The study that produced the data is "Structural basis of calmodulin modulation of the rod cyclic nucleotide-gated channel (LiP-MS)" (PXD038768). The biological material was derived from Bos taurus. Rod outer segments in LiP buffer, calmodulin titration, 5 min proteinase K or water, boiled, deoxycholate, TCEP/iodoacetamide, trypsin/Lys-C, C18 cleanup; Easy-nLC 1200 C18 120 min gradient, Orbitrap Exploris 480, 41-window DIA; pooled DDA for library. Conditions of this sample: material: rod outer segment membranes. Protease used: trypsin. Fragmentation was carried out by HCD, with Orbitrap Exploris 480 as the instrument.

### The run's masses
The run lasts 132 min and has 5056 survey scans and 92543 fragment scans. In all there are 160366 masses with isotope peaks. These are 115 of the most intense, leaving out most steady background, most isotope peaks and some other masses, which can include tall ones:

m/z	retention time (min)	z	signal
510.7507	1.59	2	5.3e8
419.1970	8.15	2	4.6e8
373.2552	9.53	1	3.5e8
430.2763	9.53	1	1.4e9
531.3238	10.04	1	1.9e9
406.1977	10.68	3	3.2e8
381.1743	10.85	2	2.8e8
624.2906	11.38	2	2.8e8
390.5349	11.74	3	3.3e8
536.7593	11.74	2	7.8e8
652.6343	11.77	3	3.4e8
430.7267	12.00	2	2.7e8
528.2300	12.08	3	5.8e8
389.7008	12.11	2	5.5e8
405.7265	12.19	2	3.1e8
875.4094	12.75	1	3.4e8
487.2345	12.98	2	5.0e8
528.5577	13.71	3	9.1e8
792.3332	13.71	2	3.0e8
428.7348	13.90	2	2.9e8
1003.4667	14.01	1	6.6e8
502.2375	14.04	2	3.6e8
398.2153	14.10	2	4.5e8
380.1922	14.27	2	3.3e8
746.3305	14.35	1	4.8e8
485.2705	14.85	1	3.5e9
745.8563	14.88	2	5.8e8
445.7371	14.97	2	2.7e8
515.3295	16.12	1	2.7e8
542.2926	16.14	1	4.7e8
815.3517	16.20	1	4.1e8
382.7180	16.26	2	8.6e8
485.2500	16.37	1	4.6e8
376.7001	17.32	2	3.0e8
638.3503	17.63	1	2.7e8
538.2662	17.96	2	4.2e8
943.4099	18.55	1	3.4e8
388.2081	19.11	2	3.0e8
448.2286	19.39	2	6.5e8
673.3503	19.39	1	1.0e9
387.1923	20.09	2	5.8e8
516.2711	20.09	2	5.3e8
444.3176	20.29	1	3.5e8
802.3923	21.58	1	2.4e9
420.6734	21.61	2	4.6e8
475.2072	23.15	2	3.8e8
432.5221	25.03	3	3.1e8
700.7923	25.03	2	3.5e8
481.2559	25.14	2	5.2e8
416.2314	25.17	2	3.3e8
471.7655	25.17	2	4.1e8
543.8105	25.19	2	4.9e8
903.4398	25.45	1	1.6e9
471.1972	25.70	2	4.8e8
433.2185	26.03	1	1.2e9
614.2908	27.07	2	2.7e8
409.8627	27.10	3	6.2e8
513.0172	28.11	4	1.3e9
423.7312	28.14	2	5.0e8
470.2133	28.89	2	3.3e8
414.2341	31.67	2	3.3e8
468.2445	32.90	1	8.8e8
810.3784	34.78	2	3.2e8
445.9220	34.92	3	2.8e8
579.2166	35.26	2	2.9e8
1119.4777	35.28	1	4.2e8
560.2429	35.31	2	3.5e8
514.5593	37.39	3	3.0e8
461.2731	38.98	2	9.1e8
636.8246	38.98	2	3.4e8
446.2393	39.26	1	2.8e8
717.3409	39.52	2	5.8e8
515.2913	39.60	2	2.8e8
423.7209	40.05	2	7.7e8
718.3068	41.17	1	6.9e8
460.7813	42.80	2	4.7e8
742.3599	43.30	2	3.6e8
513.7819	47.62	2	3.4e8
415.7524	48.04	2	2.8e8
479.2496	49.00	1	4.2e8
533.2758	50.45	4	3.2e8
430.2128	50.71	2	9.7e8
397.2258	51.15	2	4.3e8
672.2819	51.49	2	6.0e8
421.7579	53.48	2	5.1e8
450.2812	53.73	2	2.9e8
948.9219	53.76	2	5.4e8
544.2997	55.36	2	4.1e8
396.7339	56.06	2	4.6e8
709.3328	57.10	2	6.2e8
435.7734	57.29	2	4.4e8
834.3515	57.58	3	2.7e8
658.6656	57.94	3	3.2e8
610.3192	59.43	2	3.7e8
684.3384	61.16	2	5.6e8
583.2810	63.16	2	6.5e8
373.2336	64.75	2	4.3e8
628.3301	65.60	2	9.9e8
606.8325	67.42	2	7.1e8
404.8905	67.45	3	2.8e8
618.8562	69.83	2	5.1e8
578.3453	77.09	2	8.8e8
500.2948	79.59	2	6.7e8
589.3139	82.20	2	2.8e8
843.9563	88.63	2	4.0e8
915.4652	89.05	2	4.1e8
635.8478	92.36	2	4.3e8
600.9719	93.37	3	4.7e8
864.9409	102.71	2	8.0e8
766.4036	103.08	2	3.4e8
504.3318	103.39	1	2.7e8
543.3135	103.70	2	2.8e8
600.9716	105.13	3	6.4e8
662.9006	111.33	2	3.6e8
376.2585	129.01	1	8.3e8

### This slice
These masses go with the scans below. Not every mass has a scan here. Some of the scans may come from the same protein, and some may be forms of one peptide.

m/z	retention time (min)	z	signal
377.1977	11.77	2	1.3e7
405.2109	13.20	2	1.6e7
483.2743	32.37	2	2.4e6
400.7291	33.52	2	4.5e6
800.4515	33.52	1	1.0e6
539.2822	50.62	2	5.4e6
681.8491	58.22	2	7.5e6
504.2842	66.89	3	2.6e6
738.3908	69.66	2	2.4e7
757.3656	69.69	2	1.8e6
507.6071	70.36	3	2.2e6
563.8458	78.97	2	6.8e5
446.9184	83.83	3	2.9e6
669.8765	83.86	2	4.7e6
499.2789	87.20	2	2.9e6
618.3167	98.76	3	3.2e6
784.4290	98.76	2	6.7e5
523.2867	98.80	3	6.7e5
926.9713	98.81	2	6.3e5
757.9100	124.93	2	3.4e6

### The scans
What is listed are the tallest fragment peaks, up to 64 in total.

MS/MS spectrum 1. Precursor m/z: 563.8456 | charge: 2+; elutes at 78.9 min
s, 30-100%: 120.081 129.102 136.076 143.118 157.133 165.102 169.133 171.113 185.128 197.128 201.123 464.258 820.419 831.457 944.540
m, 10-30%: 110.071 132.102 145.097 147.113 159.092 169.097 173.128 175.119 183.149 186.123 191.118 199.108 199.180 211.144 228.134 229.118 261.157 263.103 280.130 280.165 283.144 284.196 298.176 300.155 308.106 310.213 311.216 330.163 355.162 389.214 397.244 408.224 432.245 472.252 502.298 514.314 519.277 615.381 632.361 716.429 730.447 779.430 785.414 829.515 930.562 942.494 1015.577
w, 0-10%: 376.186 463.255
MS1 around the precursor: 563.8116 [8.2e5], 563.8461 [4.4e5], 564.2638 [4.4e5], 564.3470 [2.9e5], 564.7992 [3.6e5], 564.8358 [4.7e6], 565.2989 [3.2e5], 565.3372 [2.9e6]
Shortlist:
  VPTVLQTAGKL: very high, 99%
Source protein: Retinol-binding protein 3 (RBP3, P12661)
Assignments: b2+ = 197.128 | a2+ = 169.133 | y9+ = 930.562 | y10++ = 514.314 | b3+ = 298.176 | y1+ = 132.102 | y7+ = 730.447 | b4+ = 397.244 | y8+ = 829.515 | b3-H2O+ = 280.165

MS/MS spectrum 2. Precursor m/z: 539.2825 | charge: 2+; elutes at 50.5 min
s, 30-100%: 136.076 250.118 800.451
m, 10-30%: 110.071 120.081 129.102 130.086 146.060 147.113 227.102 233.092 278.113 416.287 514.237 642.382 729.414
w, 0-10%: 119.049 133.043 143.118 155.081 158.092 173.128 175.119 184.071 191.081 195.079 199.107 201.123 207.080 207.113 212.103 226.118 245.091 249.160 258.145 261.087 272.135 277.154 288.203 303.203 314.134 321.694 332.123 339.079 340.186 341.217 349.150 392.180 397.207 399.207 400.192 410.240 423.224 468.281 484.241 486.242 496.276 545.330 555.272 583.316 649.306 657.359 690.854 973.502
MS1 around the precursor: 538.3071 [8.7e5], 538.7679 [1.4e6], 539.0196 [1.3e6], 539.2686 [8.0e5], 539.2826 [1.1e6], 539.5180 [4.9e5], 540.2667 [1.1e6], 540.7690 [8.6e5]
Shortlist:
  NYASPELGVK: very high, 99%
Source protein: Retinol-binding protein 3 (RBP3, P12661)
Assignments: immonium Y = 136.076 | a2+ = 250.118 | y8+ = 800.451 | y6+ = 642.382 | y7+ = 729.414 | y1-H2O+ = 129.102 | int PE = 227.102 | b2+ = 278.113 | y1+ = 147.113 | y1-NH3+ = 130.086 | y4+ = 416.287 | y3+ = 303.203 | b3+ = 349.150 | int PEL = 340.186 | b2-NH3+ = 261.087 | b3-NH3+ = 332.123 | int PELG = 397.207 | int PE-CO = 199.107 | int PELGV = 496.276 | y6++ = 321.694 | y5+ = 545.330 | int SPE = 314.134

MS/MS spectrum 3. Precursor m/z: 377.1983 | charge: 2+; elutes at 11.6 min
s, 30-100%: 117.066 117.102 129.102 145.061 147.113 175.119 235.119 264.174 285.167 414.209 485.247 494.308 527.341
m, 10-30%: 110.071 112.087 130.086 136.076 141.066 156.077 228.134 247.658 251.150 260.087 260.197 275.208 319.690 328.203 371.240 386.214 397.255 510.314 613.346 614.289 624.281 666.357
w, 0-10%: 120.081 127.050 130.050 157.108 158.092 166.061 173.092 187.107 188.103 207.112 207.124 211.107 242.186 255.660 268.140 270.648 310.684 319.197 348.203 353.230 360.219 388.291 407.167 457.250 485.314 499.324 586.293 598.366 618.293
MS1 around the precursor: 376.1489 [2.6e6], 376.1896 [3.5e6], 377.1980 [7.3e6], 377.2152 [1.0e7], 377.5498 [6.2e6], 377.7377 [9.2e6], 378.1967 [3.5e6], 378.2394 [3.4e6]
Shortlist:
  SGDPHLK: very high, 99%
Source protein: Retinol-binding protein 3 (RBP3, P12661)
Assignments: y1-H2O+ = 129.102 | y4+ = 494.308 | b2+ = 145.061 | a2+ = 117.066 | y1+ = 147.113 | y1-NH3+ = 130.086 | immonium H = 110.071 | y3+ = 397.255 | b3+ = 260.087 | y4++ = 247.658 | y2+ = 260.197 | y6+ = 666.357 | y2-H2O+ = 242.186 | int PHL = 348.203 | int GDPH = 407.167 | b2-H2O+ = 127.050

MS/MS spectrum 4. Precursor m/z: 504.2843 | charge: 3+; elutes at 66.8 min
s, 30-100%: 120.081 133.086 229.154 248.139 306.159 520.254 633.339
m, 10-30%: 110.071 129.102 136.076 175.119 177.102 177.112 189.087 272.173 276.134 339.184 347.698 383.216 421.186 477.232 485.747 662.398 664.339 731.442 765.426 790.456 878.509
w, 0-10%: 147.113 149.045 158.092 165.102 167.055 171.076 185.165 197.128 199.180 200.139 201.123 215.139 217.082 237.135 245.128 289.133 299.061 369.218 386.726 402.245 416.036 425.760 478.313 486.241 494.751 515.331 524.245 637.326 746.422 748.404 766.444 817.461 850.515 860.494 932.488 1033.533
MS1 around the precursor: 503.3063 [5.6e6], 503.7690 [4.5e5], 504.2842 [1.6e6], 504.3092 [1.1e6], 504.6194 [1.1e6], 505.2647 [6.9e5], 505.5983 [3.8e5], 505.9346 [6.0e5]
Shortlist:
  KIVHTDALIVDMR: very high, 99%
Source protein: Retinol-binding protein 3 (RBP3, P12661)
Assignments: y2+ = 306.159 | y4+ = 520.254 | y5+ = 633.339 | y1+ = 175.119 | immonium H = 110.071 | b8+ = 878.509 | b7+ = 765.426 | y3+ = 421.186 | b6++ = 347.698 | b6-NH3++ = 339.184 | b7++ = 383.216 | y6+ = 746.422 | b7-NH3+ = 748.404 | y7+ = 817.461 | b8-H2O+ = 860.494 | a8+ = 850.515 | y8+ = 932.488 | y2-NH3+ = 289.133 | b4+ = 478.313 | y1-NH3+ = 158.092 | y9+ = 1033.533

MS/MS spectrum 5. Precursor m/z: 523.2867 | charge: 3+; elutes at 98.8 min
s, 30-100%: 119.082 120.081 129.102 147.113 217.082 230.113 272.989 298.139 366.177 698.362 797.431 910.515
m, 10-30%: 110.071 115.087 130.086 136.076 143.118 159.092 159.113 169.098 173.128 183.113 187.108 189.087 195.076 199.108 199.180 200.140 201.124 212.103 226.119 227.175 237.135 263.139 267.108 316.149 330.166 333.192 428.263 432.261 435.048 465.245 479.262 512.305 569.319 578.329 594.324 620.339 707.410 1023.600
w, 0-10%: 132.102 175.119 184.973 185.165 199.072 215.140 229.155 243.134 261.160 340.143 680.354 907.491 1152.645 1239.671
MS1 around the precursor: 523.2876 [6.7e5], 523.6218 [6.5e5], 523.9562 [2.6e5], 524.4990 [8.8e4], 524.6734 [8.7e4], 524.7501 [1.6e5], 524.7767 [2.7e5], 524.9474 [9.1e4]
Shortlist:
  TQVSELLVEHVWK: very high, 99%
Source protein: Retinol-binding protein 3 (RBP3, P12661)
Assignments: b2+ = 230.113 | y6+ = 797.431 | y7+ = 910.515 | y5+ = 698.362 | int VEH = 366.177 | y1-H2O+ = 129.102 | int VSE-H2O = 298.139 | y1+ = 147.113 | y4+ = 569.319 | y2+ = 333.192 | int SEL = 330.166 | immonium H = 110.071 | int VEHV = 465.245 | y1-NH3+ = 130.086 | immonium W = 159.092 | int VSE = 316.149 | y8+ = 1023.600 | y3+ = 432.261 | int LVEH = 479.262 | y10++ = 620.339 | y8++ = 512.305 | b2-H2O+ = 212.103 | y5-H2O+ = 680.354 | y10+ = 1239.671 | y9+ = 1152.645

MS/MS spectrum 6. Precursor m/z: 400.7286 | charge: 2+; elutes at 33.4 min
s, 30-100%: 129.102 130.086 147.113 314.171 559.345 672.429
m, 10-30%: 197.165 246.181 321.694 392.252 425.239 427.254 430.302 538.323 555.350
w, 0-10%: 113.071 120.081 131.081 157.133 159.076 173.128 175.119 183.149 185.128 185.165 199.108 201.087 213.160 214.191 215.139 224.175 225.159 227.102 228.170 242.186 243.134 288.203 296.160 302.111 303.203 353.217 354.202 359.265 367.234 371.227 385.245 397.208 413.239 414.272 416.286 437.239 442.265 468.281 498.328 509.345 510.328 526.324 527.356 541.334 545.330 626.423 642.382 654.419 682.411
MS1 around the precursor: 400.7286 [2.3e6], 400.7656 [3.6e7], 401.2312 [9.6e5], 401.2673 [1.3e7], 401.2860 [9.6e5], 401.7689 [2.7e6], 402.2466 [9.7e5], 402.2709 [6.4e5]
Compared with scan 2, the neutral mass is about 277.11 Da lighter. The peaks in common include scan 2's y1+, y3+, y4+, y5+, y6+ and y6++.
Shortlist:
  ASPELGVK: very high, 99%
Source protein: Retinol-binding protein 3 (RBP3, P12661)
Assignments: y1-H2O+ = 129.102 | y1+ = 147.113 | y1-NH3+ = 130.086 | y2+ = 246.181 | y6++ = 321.694 | a2+ = 131.081 | y6+ = 642.382 | b2+ = 159.076 | y5+ = 545.330 | y4+ = 416.286 | y2-H2O+ = 228.170 | int PELG = 397.208 | y3+ = 303.203

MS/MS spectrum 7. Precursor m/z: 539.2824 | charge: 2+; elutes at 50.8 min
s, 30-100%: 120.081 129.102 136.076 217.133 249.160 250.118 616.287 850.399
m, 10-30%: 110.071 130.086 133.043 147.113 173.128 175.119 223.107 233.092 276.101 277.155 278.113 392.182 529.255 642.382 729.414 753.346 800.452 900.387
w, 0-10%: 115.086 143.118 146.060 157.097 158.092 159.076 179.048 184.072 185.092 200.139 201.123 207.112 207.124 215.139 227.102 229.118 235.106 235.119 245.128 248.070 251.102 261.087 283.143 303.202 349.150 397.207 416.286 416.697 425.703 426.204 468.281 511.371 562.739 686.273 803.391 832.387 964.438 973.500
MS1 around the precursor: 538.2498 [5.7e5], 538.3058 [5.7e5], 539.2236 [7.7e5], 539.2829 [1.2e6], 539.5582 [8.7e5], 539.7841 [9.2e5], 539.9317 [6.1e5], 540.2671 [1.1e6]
The same precursor as scan 2 and at about the same time. Shared peaks include scan 2's b2+, b3+, y1+, y3+, y4+, y6+, y7+ and y8+.
Shortlist:
  NYASPELGVK: very high, 99%
Source protein: Retinol-binding protein 3 (RBP3, P12661)
Assignments: immonium Y = 136.076 | a2+ = 250.118 | y1-H2O+ = 129.102 | y8+ = 800.452 | y6+ = 642.382 | y7+ = 729.414 | y1+ = 147.113 | b2+ = 278.113 | y1-NH3+ = 130.086 | y4+ = 416.286 | y3+ = 303.202 | b3+ = 349.150 | b2-NH3+ = 261.087 | int PELG = 397.207 | b8+ = 832.387

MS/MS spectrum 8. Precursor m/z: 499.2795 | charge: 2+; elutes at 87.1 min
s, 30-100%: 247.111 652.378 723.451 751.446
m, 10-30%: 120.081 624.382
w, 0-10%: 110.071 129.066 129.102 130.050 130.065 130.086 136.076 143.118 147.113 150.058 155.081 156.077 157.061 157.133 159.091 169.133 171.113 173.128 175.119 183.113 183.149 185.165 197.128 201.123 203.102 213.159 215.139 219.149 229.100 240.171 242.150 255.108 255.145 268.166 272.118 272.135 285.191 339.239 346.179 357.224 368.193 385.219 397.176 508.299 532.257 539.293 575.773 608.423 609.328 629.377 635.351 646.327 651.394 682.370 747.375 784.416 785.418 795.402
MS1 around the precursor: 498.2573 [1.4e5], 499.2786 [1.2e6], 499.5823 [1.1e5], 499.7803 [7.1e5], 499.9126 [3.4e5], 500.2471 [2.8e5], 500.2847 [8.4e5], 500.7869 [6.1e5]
Shortlist:
  DRIPGIVPM: very high, 99%
Source protein: Retinol-binding protein 3 (RBP3, P12661)
Assignments: y2+ = 247.111 | a7+ = 723.451 | b7+ = 751.446 | b6+ = 652.378 | a6+ = 624.382 | b5+ = 539.293 | int IV-CO = 185.165 | b2+ = 272.135 | b3+ = 385.219 | b2-NH3+ = 255.108 | y1+ = 150.058 | y3+ = 346.179 | int IPG = 268.166 | int GI-CO = 143.118 | b3-NH3+ = 368.193 | int VP = 197.128 | b6-NH3+ = 635.351 | int GI = 171.113 | int PG = 155.081 | y2-H2O+ = 229.100 | int IV = 213.159 | a3+ = 357.224 | int VP-CO = 169.133

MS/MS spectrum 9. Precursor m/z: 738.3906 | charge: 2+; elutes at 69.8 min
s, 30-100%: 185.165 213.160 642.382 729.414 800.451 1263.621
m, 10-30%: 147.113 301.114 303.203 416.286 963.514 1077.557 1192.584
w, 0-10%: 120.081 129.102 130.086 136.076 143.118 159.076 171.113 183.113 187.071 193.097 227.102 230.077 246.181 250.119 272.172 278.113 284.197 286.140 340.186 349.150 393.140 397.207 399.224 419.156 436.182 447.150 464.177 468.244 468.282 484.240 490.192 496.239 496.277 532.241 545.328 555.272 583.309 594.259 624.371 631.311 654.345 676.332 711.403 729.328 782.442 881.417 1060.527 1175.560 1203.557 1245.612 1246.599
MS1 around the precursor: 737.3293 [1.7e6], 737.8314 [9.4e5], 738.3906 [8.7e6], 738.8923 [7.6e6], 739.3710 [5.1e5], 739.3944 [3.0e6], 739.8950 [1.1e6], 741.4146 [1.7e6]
Against scan 2, the neutral mass is about 398.22 Da heavier. Shared peaks include that scan's y1+, y3+, y4+, y5+, y6+, y7+ and y8+. Shifted by that mass: that scan's b2+ to 676.332 (b6+ here).
Shortlist:
  LVADNYASPELGVK: very high, 99%
Source protein: Retinol-binding protein 3 (RBP3, P12661)
Assignments: a2+ = 185.165 | y8+ = 800.451 | y6+ = 642.382 | b2+ = 213.160 | y7+ = 729.414 | y12+ = 1263.621 | y9+ = 963.514 | y11+ = 1192.584 | y10+ = 1077.557 | y4+ = 416.286 | y3+ = 303.203 | y1+ = 147.113 | int ADN = 301.114 | immonium Y = 136.076 | y1-H2O+ = 129.102 | int ADNY = 464.177 | y12-NH3+ = 1246.599 | b4+ = 399.224 | int NYAS = 436.182 | b3+ = 284.197 | int AD = 187.071 | y1-NH3+ = 130.086 | b5-NH3+ = 496.239 | int PELGV = 496.277 | int DN = 230.077 | int PE = 227.102 | int NY-CO = 250.119 | int PEL = 340.186 | int PELG = 397.207 | y11-NH3+ = 1175.560 | y12-H2O+ = 1245.612 | int NYA = 349.150 | int VA = 171.113 | int NY = 278.113 | int VA-CO = 143.118 | int VAD = 286.140 | y8-H2O+ = 782.442 | y5+ = 545.328 | int AS = 159.076 | y2+ = 246.181 | int DNY = 393.140 | b6+ = 676.332 | y6-H2O+ = 624.371 | y10-NH3+ = 1060.527 | y7-H2O+ = 711.403

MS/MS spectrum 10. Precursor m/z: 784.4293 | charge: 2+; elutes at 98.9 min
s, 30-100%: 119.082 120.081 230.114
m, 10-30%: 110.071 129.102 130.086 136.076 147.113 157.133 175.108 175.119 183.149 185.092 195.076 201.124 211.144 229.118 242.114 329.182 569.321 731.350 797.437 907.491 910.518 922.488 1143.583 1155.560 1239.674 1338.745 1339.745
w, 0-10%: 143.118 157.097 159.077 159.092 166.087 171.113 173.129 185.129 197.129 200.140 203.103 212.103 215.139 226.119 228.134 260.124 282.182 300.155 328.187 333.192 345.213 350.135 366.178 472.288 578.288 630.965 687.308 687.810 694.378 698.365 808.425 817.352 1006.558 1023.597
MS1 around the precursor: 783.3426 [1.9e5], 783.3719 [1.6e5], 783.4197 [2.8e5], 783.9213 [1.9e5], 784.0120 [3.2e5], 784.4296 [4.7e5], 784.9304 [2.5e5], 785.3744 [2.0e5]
The same neutral mass as scan 5, at another charge and at about the same time. The peaks in common include that scan's y1+, y2+, y4+, y5+, y6+, y7+, y8+ and y10+.
Shortlist:
  TQVSELLVEHVWK: very high, 99%
Source protein: Retinol-binding protein 3 (RBP3, P12661)
Assignments: b2+ = 230.114 | y1-NH3+ = 130.086 | y10+ = 1239.674 | immonium H = 110.071 | y11+ isotope = 1339.745 | y1+ = 147.113 | y1-H2O+ = 129.102 | y11+ = 1338.745 | b3+ = 329.182 | y7+ = 910.518 | y4+ = 569.321 | y6+ = 797.437 | y5+ = 698.365 | y2+ = 333.192 | b2-H2O+ = 212.103 | immonium W = 159.092 | int VEH = 366.178 | y8+ = 1023.597

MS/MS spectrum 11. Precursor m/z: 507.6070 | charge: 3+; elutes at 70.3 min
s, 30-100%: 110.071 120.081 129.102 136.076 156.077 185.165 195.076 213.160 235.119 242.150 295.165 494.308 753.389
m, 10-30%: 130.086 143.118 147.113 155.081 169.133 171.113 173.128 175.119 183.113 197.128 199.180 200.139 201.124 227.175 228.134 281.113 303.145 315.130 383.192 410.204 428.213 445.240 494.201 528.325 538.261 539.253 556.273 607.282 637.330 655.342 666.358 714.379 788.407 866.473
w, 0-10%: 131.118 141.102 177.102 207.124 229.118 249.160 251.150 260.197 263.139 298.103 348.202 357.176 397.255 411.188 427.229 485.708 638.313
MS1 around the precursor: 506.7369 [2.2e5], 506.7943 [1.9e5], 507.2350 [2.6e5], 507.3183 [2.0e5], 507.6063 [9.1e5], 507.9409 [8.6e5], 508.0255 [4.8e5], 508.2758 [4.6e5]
Compared with scan 3, the neutral mass is about 767.42 Da heavier. Recurring here: scan 3's y1+, y2+, y3+, y4+ and y6+.
Shortlist:
  QADLQVLSGDPHLK: very high, 99%
Source protein: Retinol-binding protein 3 (RBP3, P12661)
Assignments: y4+ = 494.308 | y7+ = 753.389 | immonium H = 110.071 | y1-H2O+ = 129.102 | b5-H2O+ = 538.261 | b5+ = 556.273 | y8+ = 866.473 | y6+ = 666.358 | y1+ = 147.113 | b4+ = 428.213 | b6-H2O+ = 637.330 | b3+ = 315.130 | b6+ = 655.342 | b4-H2O+ = 410.204 | y1-NH3+ = 130.086 | y2+ = 260.197 | int PHL = 348.202 | b4-NH3+ = 411.188 | b6-NH3+ = 638.313 | int DLQ = 357.176 | y3+ = 397.255 | b3-NH3+ = 298.103

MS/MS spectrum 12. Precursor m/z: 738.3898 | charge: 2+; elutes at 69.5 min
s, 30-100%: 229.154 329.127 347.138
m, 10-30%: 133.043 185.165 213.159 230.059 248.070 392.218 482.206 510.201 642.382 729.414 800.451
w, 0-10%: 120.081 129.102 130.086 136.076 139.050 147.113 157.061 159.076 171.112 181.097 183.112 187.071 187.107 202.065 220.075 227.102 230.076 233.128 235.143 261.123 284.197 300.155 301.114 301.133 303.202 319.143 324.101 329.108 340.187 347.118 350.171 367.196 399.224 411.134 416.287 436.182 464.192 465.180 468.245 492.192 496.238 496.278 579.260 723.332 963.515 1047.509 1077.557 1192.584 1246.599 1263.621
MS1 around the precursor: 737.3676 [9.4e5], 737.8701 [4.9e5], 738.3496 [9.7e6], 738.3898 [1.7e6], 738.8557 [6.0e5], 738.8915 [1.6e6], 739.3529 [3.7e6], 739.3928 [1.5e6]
Same precursor as scan 9 and at about the same time. Recurring here: that scan's y4+, y6+, y7+, y8+, y9+, y10+, y11+ and y12+.
Shortlist:
  LVADNYASPELGVK: very high, 99%
Source protein: Retinol-binding protein 3 (RBP3, P12661)
Assignments: y2-NH3+ = 229.154 | y8-NH3++ = 392.218 | a2+ = 185.165 | y8+ = 800.451 | y6+ = 642.382 | b2+ = 213.159 | y7+ = 729.414 | y12+ = 1263.621 | immonium Y = 136.076 | y9+ = 963.515 | y11+ = 1192.584 | y4+ = 416.287 | y3+ = 303.202 | y10+ = 1077.557 | int ADN = 301.114 | y1+ = 147.113 | y1-H2O+ = 129.102 | int ELG = 300.155 | y12-NH3+ = 1246.599 | b4+ = 399.224 | int NYAS = 436.182 | int PELGV = 496.278 | b3+ = 284.197 | y1-NH3+ = 130.086 | b5-NH3+ = 496.238 | int PEL = 340.187

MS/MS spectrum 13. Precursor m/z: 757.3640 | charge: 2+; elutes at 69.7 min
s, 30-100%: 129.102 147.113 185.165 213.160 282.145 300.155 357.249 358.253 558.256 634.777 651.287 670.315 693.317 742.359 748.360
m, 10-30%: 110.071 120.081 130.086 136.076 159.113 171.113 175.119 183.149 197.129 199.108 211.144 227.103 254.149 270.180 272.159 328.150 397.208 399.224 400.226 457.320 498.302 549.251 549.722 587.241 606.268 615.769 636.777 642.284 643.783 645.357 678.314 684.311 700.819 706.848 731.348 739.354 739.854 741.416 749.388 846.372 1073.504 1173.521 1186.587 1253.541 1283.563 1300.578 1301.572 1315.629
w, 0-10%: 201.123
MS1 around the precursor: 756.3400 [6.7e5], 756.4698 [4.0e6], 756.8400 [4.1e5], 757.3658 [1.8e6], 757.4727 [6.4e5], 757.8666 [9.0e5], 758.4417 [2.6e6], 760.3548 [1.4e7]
Shortlist:
  LVADNYASPELGVK + a calcium ion in place of two protons (+37.947 Da) (site open): low, 40%
  something unlisted: low, 60%
Source protein: Retinol-binding protein 3 (RBP3, P12661), if the peptide is right
Assignments: p-H2O++ = 748.360 | a2+ = 185.165 | y1-H2O+ = 129.102 | y1+ = 147.113 | b2+ = 213.160 | y10++ = 558.256 | y12++ = 651.287 | y12+ = 1301.572 | immonium Y = 136.076 | y13++ = 700.819 | y1-NH3+ = 130.086 | y12-H2O++ = 642.284 | b4+ = 399.224 | int LGV = 270.180 | y10-H2O++ = 549.251 | y11++ = 615.769 | y12-H2O+ = 1283.563

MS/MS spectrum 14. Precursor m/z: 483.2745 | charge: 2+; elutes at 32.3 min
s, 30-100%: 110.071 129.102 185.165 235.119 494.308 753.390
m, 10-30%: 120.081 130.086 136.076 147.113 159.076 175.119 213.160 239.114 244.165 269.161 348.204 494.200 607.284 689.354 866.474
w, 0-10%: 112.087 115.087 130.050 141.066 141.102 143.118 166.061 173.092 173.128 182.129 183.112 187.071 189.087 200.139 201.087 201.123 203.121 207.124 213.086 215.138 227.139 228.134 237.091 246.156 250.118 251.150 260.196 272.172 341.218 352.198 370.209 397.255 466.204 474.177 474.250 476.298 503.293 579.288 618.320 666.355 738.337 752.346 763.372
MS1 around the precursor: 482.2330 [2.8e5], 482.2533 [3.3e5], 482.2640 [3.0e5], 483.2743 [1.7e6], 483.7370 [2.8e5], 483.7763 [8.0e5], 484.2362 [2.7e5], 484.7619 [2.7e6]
Compared with scan 3, this peptide measures about 212.15 Da heavier. Recurring here: scan 3's y1+, y2+, y3+, y4+ and y6+.
Shortlist:
  VLSGDPHLK: very high, 99%
Source protein: Retinol-binding protein 3 (RBP3, P12661)
Assignments: a2+ = 185.165 | y4+ = 494.308 | y7+ = 753.390 | y1-H2O+ = 129.102 | int PH = 235.119 | immonium H = 110.071 | b2+ = 213.160 | y1+ = 147.113 | y8+ = 866.474 | y1-NH3+ = 130.086 | int PHL = 348.204 | int LS = 201.123 | y3+ = 397.255 | int LS-H2O = 183.112 | y2+ = 260.196 | y6+ = 666.355 | int HL = 251.150 | y4-H2O+ = 476.298 | int PH-CO = 207.124 | int DP = 213.086 | int LS-CO = 173.128

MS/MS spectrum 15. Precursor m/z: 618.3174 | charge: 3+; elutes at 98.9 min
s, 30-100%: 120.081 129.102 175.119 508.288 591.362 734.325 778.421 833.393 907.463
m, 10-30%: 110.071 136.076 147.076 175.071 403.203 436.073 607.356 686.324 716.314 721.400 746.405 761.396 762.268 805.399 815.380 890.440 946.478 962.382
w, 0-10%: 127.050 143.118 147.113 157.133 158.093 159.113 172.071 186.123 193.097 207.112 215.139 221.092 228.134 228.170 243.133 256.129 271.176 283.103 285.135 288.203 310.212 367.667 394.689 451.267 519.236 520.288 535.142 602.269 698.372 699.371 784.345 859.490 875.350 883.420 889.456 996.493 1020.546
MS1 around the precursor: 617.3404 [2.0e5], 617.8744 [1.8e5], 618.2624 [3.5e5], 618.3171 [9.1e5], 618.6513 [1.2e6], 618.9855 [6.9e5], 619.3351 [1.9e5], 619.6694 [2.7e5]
Shortlist:
  FSFHTNVLEGNVGYLR: very high, 99%
Source protein: Retinol-binding protein 3 (RBP3, P12661)
Assignments: y4+ = 508.288 | y8+ = 907.463 | y7+ = 778.421 | b7+ = 833.393 | immonium F = 120.081 | b6+ = 734.325 | y1+ = 175.119 | y5+ = 607.356 | immonium H = 110.071 | immonium Y = 136.076 | y8-NH3+ = 890.440 | a7+ = 805.399 | y6+ = 721.400 | b7-H2O+ = 815.380 | b6-H2O+ = 716.314 | y7-NH3+ = 761.396 | b8+ = 946.478 | y2-NH3+ = 271.176 | y3+ = 451.267 | int LE = 243.133 | b4+ = 519.236 | int GN = 172.071 | y9+ = 1020.546 | y8-H2O+ = 889.456 | int LE-CO = 215.139 | y2+ = 288.203 | int GY-CO = 193.097 | a2+ = 207.112 | b6++ = 367.667 | b5-H2O+ = 602.269 | int GY = 221.092 | int FH = 285.135 | y1-NH3+ = 158.093

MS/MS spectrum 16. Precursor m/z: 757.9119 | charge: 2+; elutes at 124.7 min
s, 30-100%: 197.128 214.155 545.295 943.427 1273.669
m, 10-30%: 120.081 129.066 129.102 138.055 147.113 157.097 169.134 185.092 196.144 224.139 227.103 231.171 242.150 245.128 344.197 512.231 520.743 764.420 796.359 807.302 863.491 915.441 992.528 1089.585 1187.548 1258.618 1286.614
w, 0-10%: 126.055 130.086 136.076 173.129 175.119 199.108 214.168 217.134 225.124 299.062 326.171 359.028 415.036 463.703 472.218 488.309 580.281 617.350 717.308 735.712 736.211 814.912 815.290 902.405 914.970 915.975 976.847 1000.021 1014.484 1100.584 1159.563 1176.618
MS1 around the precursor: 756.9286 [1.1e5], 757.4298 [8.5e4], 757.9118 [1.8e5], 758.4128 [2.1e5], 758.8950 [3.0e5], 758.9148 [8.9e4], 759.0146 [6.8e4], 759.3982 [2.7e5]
Shortlist:
  QIPSPEVFEDLIK: very high, 99%
Source protein: Retinol-binding protein 3 (RBP3, P12661)
Assignments: a2+ = 214.155 | y11+ = 1273.669 | y9++ = 545.295 | y9+ = 1089.585 | immonium F = 120.081 | y6+ = 764.420 | b2+ = 242.150 | y7+ = 863.491 | b2-H2O+ = 224.139 | y1+ = 147.113 | y8+ = 992.528 | y1-H2O+ = 129.102 | y10+ = 1176.618 | y5+ = 617.350 | b2-NH3+ = 225.124 | y1-NH3+ = 130.086 | int PEVFED = 717.308 | int PEV = 326.171 | y4+ = 488.309

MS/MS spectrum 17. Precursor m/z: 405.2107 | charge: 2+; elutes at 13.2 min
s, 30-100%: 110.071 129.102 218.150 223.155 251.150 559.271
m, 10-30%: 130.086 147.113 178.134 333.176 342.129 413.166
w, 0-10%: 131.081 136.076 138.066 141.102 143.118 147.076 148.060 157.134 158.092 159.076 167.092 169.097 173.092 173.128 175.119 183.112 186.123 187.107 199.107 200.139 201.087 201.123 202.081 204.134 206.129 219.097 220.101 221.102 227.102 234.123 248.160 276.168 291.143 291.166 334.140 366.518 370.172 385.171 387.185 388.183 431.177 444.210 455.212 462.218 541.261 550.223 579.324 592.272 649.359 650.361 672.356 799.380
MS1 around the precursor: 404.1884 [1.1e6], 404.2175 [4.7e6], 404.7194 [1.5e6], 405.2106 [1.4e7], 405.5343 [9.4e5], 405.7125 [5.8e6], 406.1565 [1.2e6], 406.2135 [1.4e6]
Shortlist:
  HIPEDAK: very high, 99%
Source protein: Retinol-binding protein 3 (RBP3, P12661)
Assignments: a2+ = 223.155 | immonium H = 110.071 | y5+ = 559.271 | b2+ = 251.150 | y1-H2O+ = 129.102 | y2+ = 218.150 | y1+ = 147.113 | int PED = 342.129 | y1-NH3+ = 130.086 | y3+ = 333.176 | int PEDA = 413.166 | y6+ = 672.356 | int PE = 227.102 | y2-NH3+ = 201.123 | y4+ = 462.218 | int PE-CO = 199.107 | b5+ = 592.272 | y5-H2O+ = 541.261 | y2-H2O+ = 200.139 | y4-H2O+ = 444.210 | int IPED = 455.212

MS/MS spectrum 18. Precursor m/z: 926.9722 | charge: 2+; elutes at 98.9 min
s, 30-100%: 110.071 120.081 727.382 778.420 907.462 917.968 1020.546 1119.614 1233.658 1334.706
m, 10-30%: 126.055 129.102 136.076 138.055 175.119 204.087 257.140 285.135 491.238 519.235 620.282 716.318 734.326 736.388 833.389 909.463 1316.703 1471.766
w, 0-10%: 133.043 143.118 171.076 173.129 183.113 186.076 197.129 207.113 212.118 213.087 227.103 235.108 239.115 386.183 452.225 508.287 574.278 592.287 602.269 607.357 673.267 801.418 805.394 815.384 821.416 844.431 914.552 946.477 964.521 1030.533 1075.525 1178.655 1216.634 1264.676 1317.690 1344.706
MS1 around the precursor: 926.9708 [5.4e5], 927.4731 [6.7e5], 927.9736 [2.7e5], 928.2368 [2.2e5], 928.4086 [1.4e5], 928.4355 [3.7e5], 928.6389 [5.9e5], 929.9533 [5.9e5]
Same neutral mass as scan 15, at another charge and at about the same time. Recurring here: scan 15's b7+, b8+, y1+, y4+, y5+, y7+, y8+ and y9+.
Shortlist:
  FSFHTNVLEGNVGYLR: very high, 99%
Source protein: Retinol-binding protein 3 (RBP3, P12661)
Assignments: y12+ = 1334.706 | immonium H = 110.071 | y11+ = 1233.658 | y9+ = 1020.546 | y7+ = 778.420 | immonium F = 120.081 | y8+ = 907.462 | p-H2O++ = 917.968 | y10+ = 1119.614 | y13-H2O++ = 727.382 | y13++ = 736.388 | a4+ = 491.238 | y13+ = 1471.766 | y1+ = 175.119 | b5+ = 620.282 | b4+ = 519.235 | immonium Y = 136.076 | int FH = 285.135 | b6+ = 734.326 | b7+ = 833.389 | b6-H2O+ = 716.318 | int FH-CO = 257.140 | y12-H2O+ = 1316.703 | int HT = 239.115 | y4+ = 508.287 | y12-NH3+ = 1317.690 | b2+ = 235.108 | b5-H2O+ = 602.269 | y5+ = 607.357 | b8+ = 946.477 | y15-H2O++ = 844.431 | int HTNV = 452.225 | a2+ = 207.113 | y11-NH3+ = 1216.634 | int FHT = 386.183 | b9+ = 1075.525 | a7+ = 805.394 | b7-H2O+ = 815.384 | a5+ = 592.287

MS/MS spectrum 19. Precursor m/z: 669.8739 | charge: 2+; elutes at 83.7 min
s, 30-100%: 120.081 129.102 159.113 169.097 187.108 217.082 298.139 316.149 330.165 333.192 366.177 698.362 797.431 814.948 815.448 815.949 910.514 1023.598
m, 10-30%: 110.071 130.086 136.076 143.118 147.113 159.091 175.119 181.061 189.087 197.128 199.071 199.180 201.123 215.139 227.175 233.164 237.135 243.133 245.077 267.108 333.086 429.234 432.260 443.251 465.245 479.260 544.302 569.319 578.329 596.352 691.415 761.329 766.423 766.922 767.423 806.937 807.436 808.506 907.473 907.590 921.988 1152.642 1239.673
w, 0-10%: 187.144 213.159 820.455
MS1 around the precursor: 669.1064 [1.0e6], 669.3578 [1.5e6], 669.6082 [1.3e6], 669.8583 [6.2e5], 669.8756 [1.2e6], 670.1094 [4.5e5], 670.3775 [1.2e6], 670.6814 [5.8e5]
Relative to scan 5, this peptide measures about 229.11 Da lighter. Recurring here: that scan's y3+, y4+, y5+, y6+, y7+, y8+, y9+ and y10+.
Shortlist:
  VSELLVEHVWK: very high, 99%
Source protein: Retinol-binding protein 3 (RBP3, P12661)
Assignments: y6+ = 797.431 | b3-H2O+ = 298.139 | y7+ = 910.514 | y1-H2O+ = 129.102 | y5+ = 698.362 | int VEH = 366.177 | b2+ = 187.108 | int SEL = 330.165 | b3+ = 316.149 | b2-H2O+ = 169.097 | a2+ = 159.113 | y2+ = 333.192 | y8+ = 1023.598 | y1+ = 147.113 | y4+ = 569.319 | immonium H = 110.071 | int VEHV = 465.245 | y10+ = 1239.673 | b4+ = 429.234 | int LVEH = 479.260 | y1-NH3+ = 130.086 | y3+ = 432.260 | y9+ = 1152.642 | immonium W = 159.091 | int SELL = 443.251

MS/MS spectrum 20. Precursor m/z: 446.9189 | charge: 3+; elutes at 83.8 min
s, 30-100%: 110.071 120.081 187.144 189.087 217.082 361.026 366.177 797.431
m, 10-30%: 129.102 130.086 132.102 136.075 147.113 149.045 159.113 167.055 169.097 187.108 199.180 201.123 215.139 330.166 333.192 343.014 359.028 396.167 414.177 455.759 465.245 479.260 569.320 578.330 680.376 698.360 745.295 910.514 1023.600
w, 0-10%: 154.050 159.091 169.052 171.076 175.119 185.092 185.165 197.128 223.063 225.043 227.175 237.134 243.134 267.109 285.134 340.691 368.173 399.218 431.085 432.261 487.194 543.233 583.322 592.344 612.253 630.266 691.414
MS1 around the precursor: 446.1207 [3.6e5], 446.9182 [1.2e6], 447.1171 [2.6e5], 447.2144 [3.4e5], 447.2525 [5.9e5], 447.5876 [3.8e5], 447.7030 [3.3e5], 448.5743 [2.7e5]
Same neutral mass as scan 19, at another charge and at about the same time. Recurring here: scan 19's y1+, y2+, y3+, y4+, y5+, y6+, y7+ and y8+.
Shortlist:
  VSELLVEHVWK: very high, 99%
Source protein: Retinol-binding protein 3 (RBP3, P12661)
Assignments: immonium H = 110.071 | int VEH = 366.177 | y6+ = 797.431 | a2+ = 159.113 | int SEL = 330.166 | y1-H2O+ = 129.102 | y7+ = 910.514 | y5+ = 698.360 | y1+ = 147.113 | y2+ = 333.192 | b2+ = 187.108 | y1-NH3+ = 130.086 | int VEHV = 465.245 | y4+ = 569.320 | int LVEH = 479.260 | b2-H2O+ = 169.097 | y8+ = 1023.600 | y7++ = 455.759 | y3+ = 432.261 | y6++ = 399.218 | immonium W = 159.091

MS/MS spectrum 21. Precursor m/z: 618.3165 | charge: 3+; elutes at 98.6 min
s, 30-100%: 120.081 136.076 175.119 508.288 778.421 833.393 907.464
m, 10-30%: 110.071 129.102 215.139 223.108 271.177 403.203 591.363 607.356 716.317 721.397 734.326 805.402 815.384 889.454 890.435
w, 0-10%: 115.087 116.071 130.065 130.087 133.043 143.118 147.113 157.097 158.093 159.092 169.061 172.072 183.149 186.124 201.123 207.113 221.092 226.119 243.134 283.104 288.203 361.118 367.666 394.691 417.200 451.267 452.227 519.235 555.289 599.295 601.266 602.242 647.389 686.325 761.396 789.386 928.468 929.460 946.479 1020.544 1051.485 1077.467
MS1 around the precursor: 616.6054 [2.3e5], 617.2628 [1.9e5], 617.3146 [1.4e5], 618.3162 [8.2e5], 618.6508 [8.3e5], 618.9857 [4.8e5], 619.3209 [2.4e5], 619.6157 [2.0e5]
The same neutral mass as scan 18, in a different charge state and at about the same time. Recurring here: scan 18's b7+, b8+, y1+, y4+, y5+, y7+, y8+ and y9+.
Shortlist:
  FSFHTNVLEGNVGYLR: very high, 99%
Source protein: Retinol-binding protein 3 (RBP3, P12661)
Assignments: y4+ = 508.288 | immonium F = 120.081 | b7+ = 833.393 | y8+ = 907.464 | y7+ = 778.421 | immonium Y = 136.076 | y1+ = 175.119 | b6+ = 734.326 | y8-NH3+ = 890.435 | immonium H = 110.071 | y5+ = 607.356 | b6-H2O+ = 716.317 | int VG-CO = 129.102 | y6+ = 721.397 | b7-H2O+ = 815.384 | y8-H2O+ = 889.454 | a7+ = 805.402 | y2-NH3+ = 271.177 | int LE-CO = 215.139 | y9+ = 1020.544 | int LE = 243.134 | y7-NH3+ = 761.396 | b8+ = 946.479 | int VG = 157.097 | y3+ = 451.267 | y2+ = 288.203 | int GN = 172.072 | b4+ = 519.235 | b8-NH3+ = 929.460 | y1-NH3+ = 158.093 | a2+ = 207.113 | b7++ = 417.200 | b6++ = 367.666 | b8-H2O+ = 928.468 | int HTNV = 452.227 | int GY = 221.092

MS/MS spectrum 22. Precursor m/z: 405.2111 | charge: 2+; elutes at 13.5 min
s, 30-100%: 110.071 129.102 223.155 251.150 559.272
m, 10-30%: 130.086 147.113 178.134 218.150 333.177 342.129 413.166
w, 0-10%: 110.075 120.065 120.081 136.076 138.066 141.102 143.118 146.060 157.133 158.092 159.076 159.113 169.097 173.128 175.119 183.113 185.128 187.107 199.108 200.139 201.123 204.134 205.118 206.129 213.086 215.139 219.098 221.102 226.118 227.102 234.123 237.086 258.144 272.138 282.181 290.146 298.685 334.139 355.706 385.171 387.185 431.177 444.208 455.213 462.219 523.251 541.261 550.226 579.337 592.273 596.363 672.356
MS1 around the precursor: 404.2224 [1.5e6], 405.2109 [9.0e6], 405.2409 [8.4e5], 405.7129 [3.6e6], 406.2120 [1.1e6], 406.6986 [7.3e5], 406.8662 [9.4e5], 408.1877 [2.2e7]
The same precursor as scan 17 and at about the same time. Shared peaks include that scan's b2+, b5+, y1+, y2+, y3+, y4+, y5+ and y6+.
Shortlist:
  HIPEDAK: very high, 99%
Source protein: Retinol-binding protein 3 (RBP3, P12661)
Assignments: a2+ = 223.155 | immonium H = 110.071 | y5+ = 559.272 | b2+ = 251.150 | y1-H2O+ = 129.102 | y2+ = 218.150 | y1+ = 147.113 | int PED = 342.129 | y1-NH3+ = 130.086 | y3+ = 333.177 | int PEDA = 413.166 | y6+ = 672.356 | y2-NH3+ = 201.123 | int PE = 227.102 | y4+ = 462.219 | y2-H2O+ = 200.139 | y5-H2O+ = 541.261 | int PE-CO = 199.108 | b5+ = 592.273 | y4-H2O+ = 444.208 | int IPED = 455.213

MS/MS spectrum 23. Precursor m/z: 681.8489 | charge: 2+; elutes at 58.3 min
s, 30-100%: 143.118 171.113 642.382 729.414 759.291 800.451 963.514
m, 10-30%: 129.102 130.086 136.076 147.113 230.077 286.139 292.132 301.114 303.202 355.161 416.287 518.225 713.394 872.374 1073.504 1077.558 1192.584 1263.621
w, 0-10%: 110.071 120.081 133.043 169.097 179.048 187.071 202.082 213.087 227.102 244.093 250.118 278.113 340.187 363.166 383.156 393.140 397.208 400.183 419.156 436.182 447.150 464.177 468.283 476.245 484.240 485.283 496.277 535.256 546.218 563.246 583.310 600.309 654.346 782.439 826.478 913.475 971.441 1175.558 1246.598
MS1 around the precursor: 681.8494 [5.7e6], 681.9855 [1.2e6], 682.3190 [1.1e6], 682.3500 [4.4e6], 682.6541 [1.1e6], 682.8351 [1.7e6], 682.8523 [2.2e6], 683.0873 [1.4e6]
Against scan 12, the neutral mass is about 113.08 Da lighter. Recurring here: that scan's y4+, y6+, y7+, y8+, y9+, y10+, y11+ and y12+. Shifted by that mass: scan 12's b3+ to 171.113 (b2+ here), b4+ to 286.139 (b3+ here).
Shortlist:
  VADNYASPELGVK: very high, 99%
Source protein: Retinol-binding protein 3 (RBP3, P12661)
Assignments: y8+ = 800.451 | y7+ = 729.414 | y6+ = 642.382 | a2+ = 143.118 | b2+ = 171.113 | y9+ = 963.514 | y4+ = 416.287 | y11+ = 1192.584 | int DN = 230.077 | y1+ = 147.113 | y3+ = 303.202 | immonium Y = 136.076 | y10+ = 1077.558 | y1-H2O+ = 129.102 | b3+ = 286.139 | int ADN = 301.114 | y1-NH3+ = 130.086 | y12+ = 1263.621 | int ADNY = 464.177 | int PE = 227.102 | b5+ = 563.246 | int NYAS = 436.182 | y11-NH3+ = 1175.558 | int NY-CO = 250.118 | int NY = 278.113 | int PELGV = 496.277 | int DNY = 393.140 | b4+ = 400.183 | int PEL = 340.187 | y8-H2O+ = 782.439 | int AD = 187.071 | b4-NH3+ = 383.156 | y12-NH3+ = 1246.598 | int DN-CO = 202.082 | b5-NH3+ = 546.218 | int PELG = 397.208

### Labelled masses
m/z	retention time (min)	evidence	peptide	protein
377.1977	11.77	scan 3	SGDPHLK	RBP3
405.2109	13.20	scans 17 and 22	HIPEDAK	RBP3
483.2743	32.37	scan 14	VLSGDPHLK	RBP3
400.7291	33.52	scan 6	ASPELGVK	RBP3
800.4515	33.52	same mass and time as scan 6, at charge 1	ASPELGVK	RBP3
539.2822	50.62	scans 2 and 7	NYASPELGVK	RBP3
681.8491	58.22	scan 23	VADNYASPELGVK	RBP3
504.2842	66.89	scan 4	KIVHTDALIVDMR	RBP3
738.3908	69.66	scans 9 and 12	LVADNYASPELGVK	RBP3
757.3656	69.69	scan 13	LVADNYASPELGVK and a calcium ion in place of two protons (+37.947 Da), position not fixed by the fragments (only a guess)	RBP3, if the peptide is right
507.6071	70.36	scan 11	QADLQVLSGDPHLK	RBP3
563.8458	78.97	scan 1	VPTVLQTAGKL	RBP3
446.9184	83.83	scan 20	VSELLVEHVWK	RBP3
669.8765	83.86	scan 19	VSELLVEHVWK	RBP3
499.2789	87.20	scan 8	DRIPGIVPM	RBP3
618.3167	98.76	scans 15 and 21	FSFHTNVLEGNVGYLR	RBP3
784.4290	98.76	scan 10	TQVSELLVEHVWK	RBP3
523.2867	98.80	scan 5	TQVSELLVEHVWK	RBP3
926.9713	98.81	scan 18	FSFHTNVLEGNVGYLR	RBP3
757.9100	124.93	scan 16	QIPSPEVFEDLIK	RBP3

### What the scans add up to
- Scans 1, 2, 3, 4, 5, 6, 7, 8, 9, 10, 11, 12, 14, 15, 16, 17, 18, 19, 20, 21, 22 and 23: 15 peptides of Retinol-binding protein 3 (RBP3, P12661). These scans cover residues 935-958, 984-997, 1000-1044 and 1055-1080 of its 1286 residues. Scan 13 may belong here too.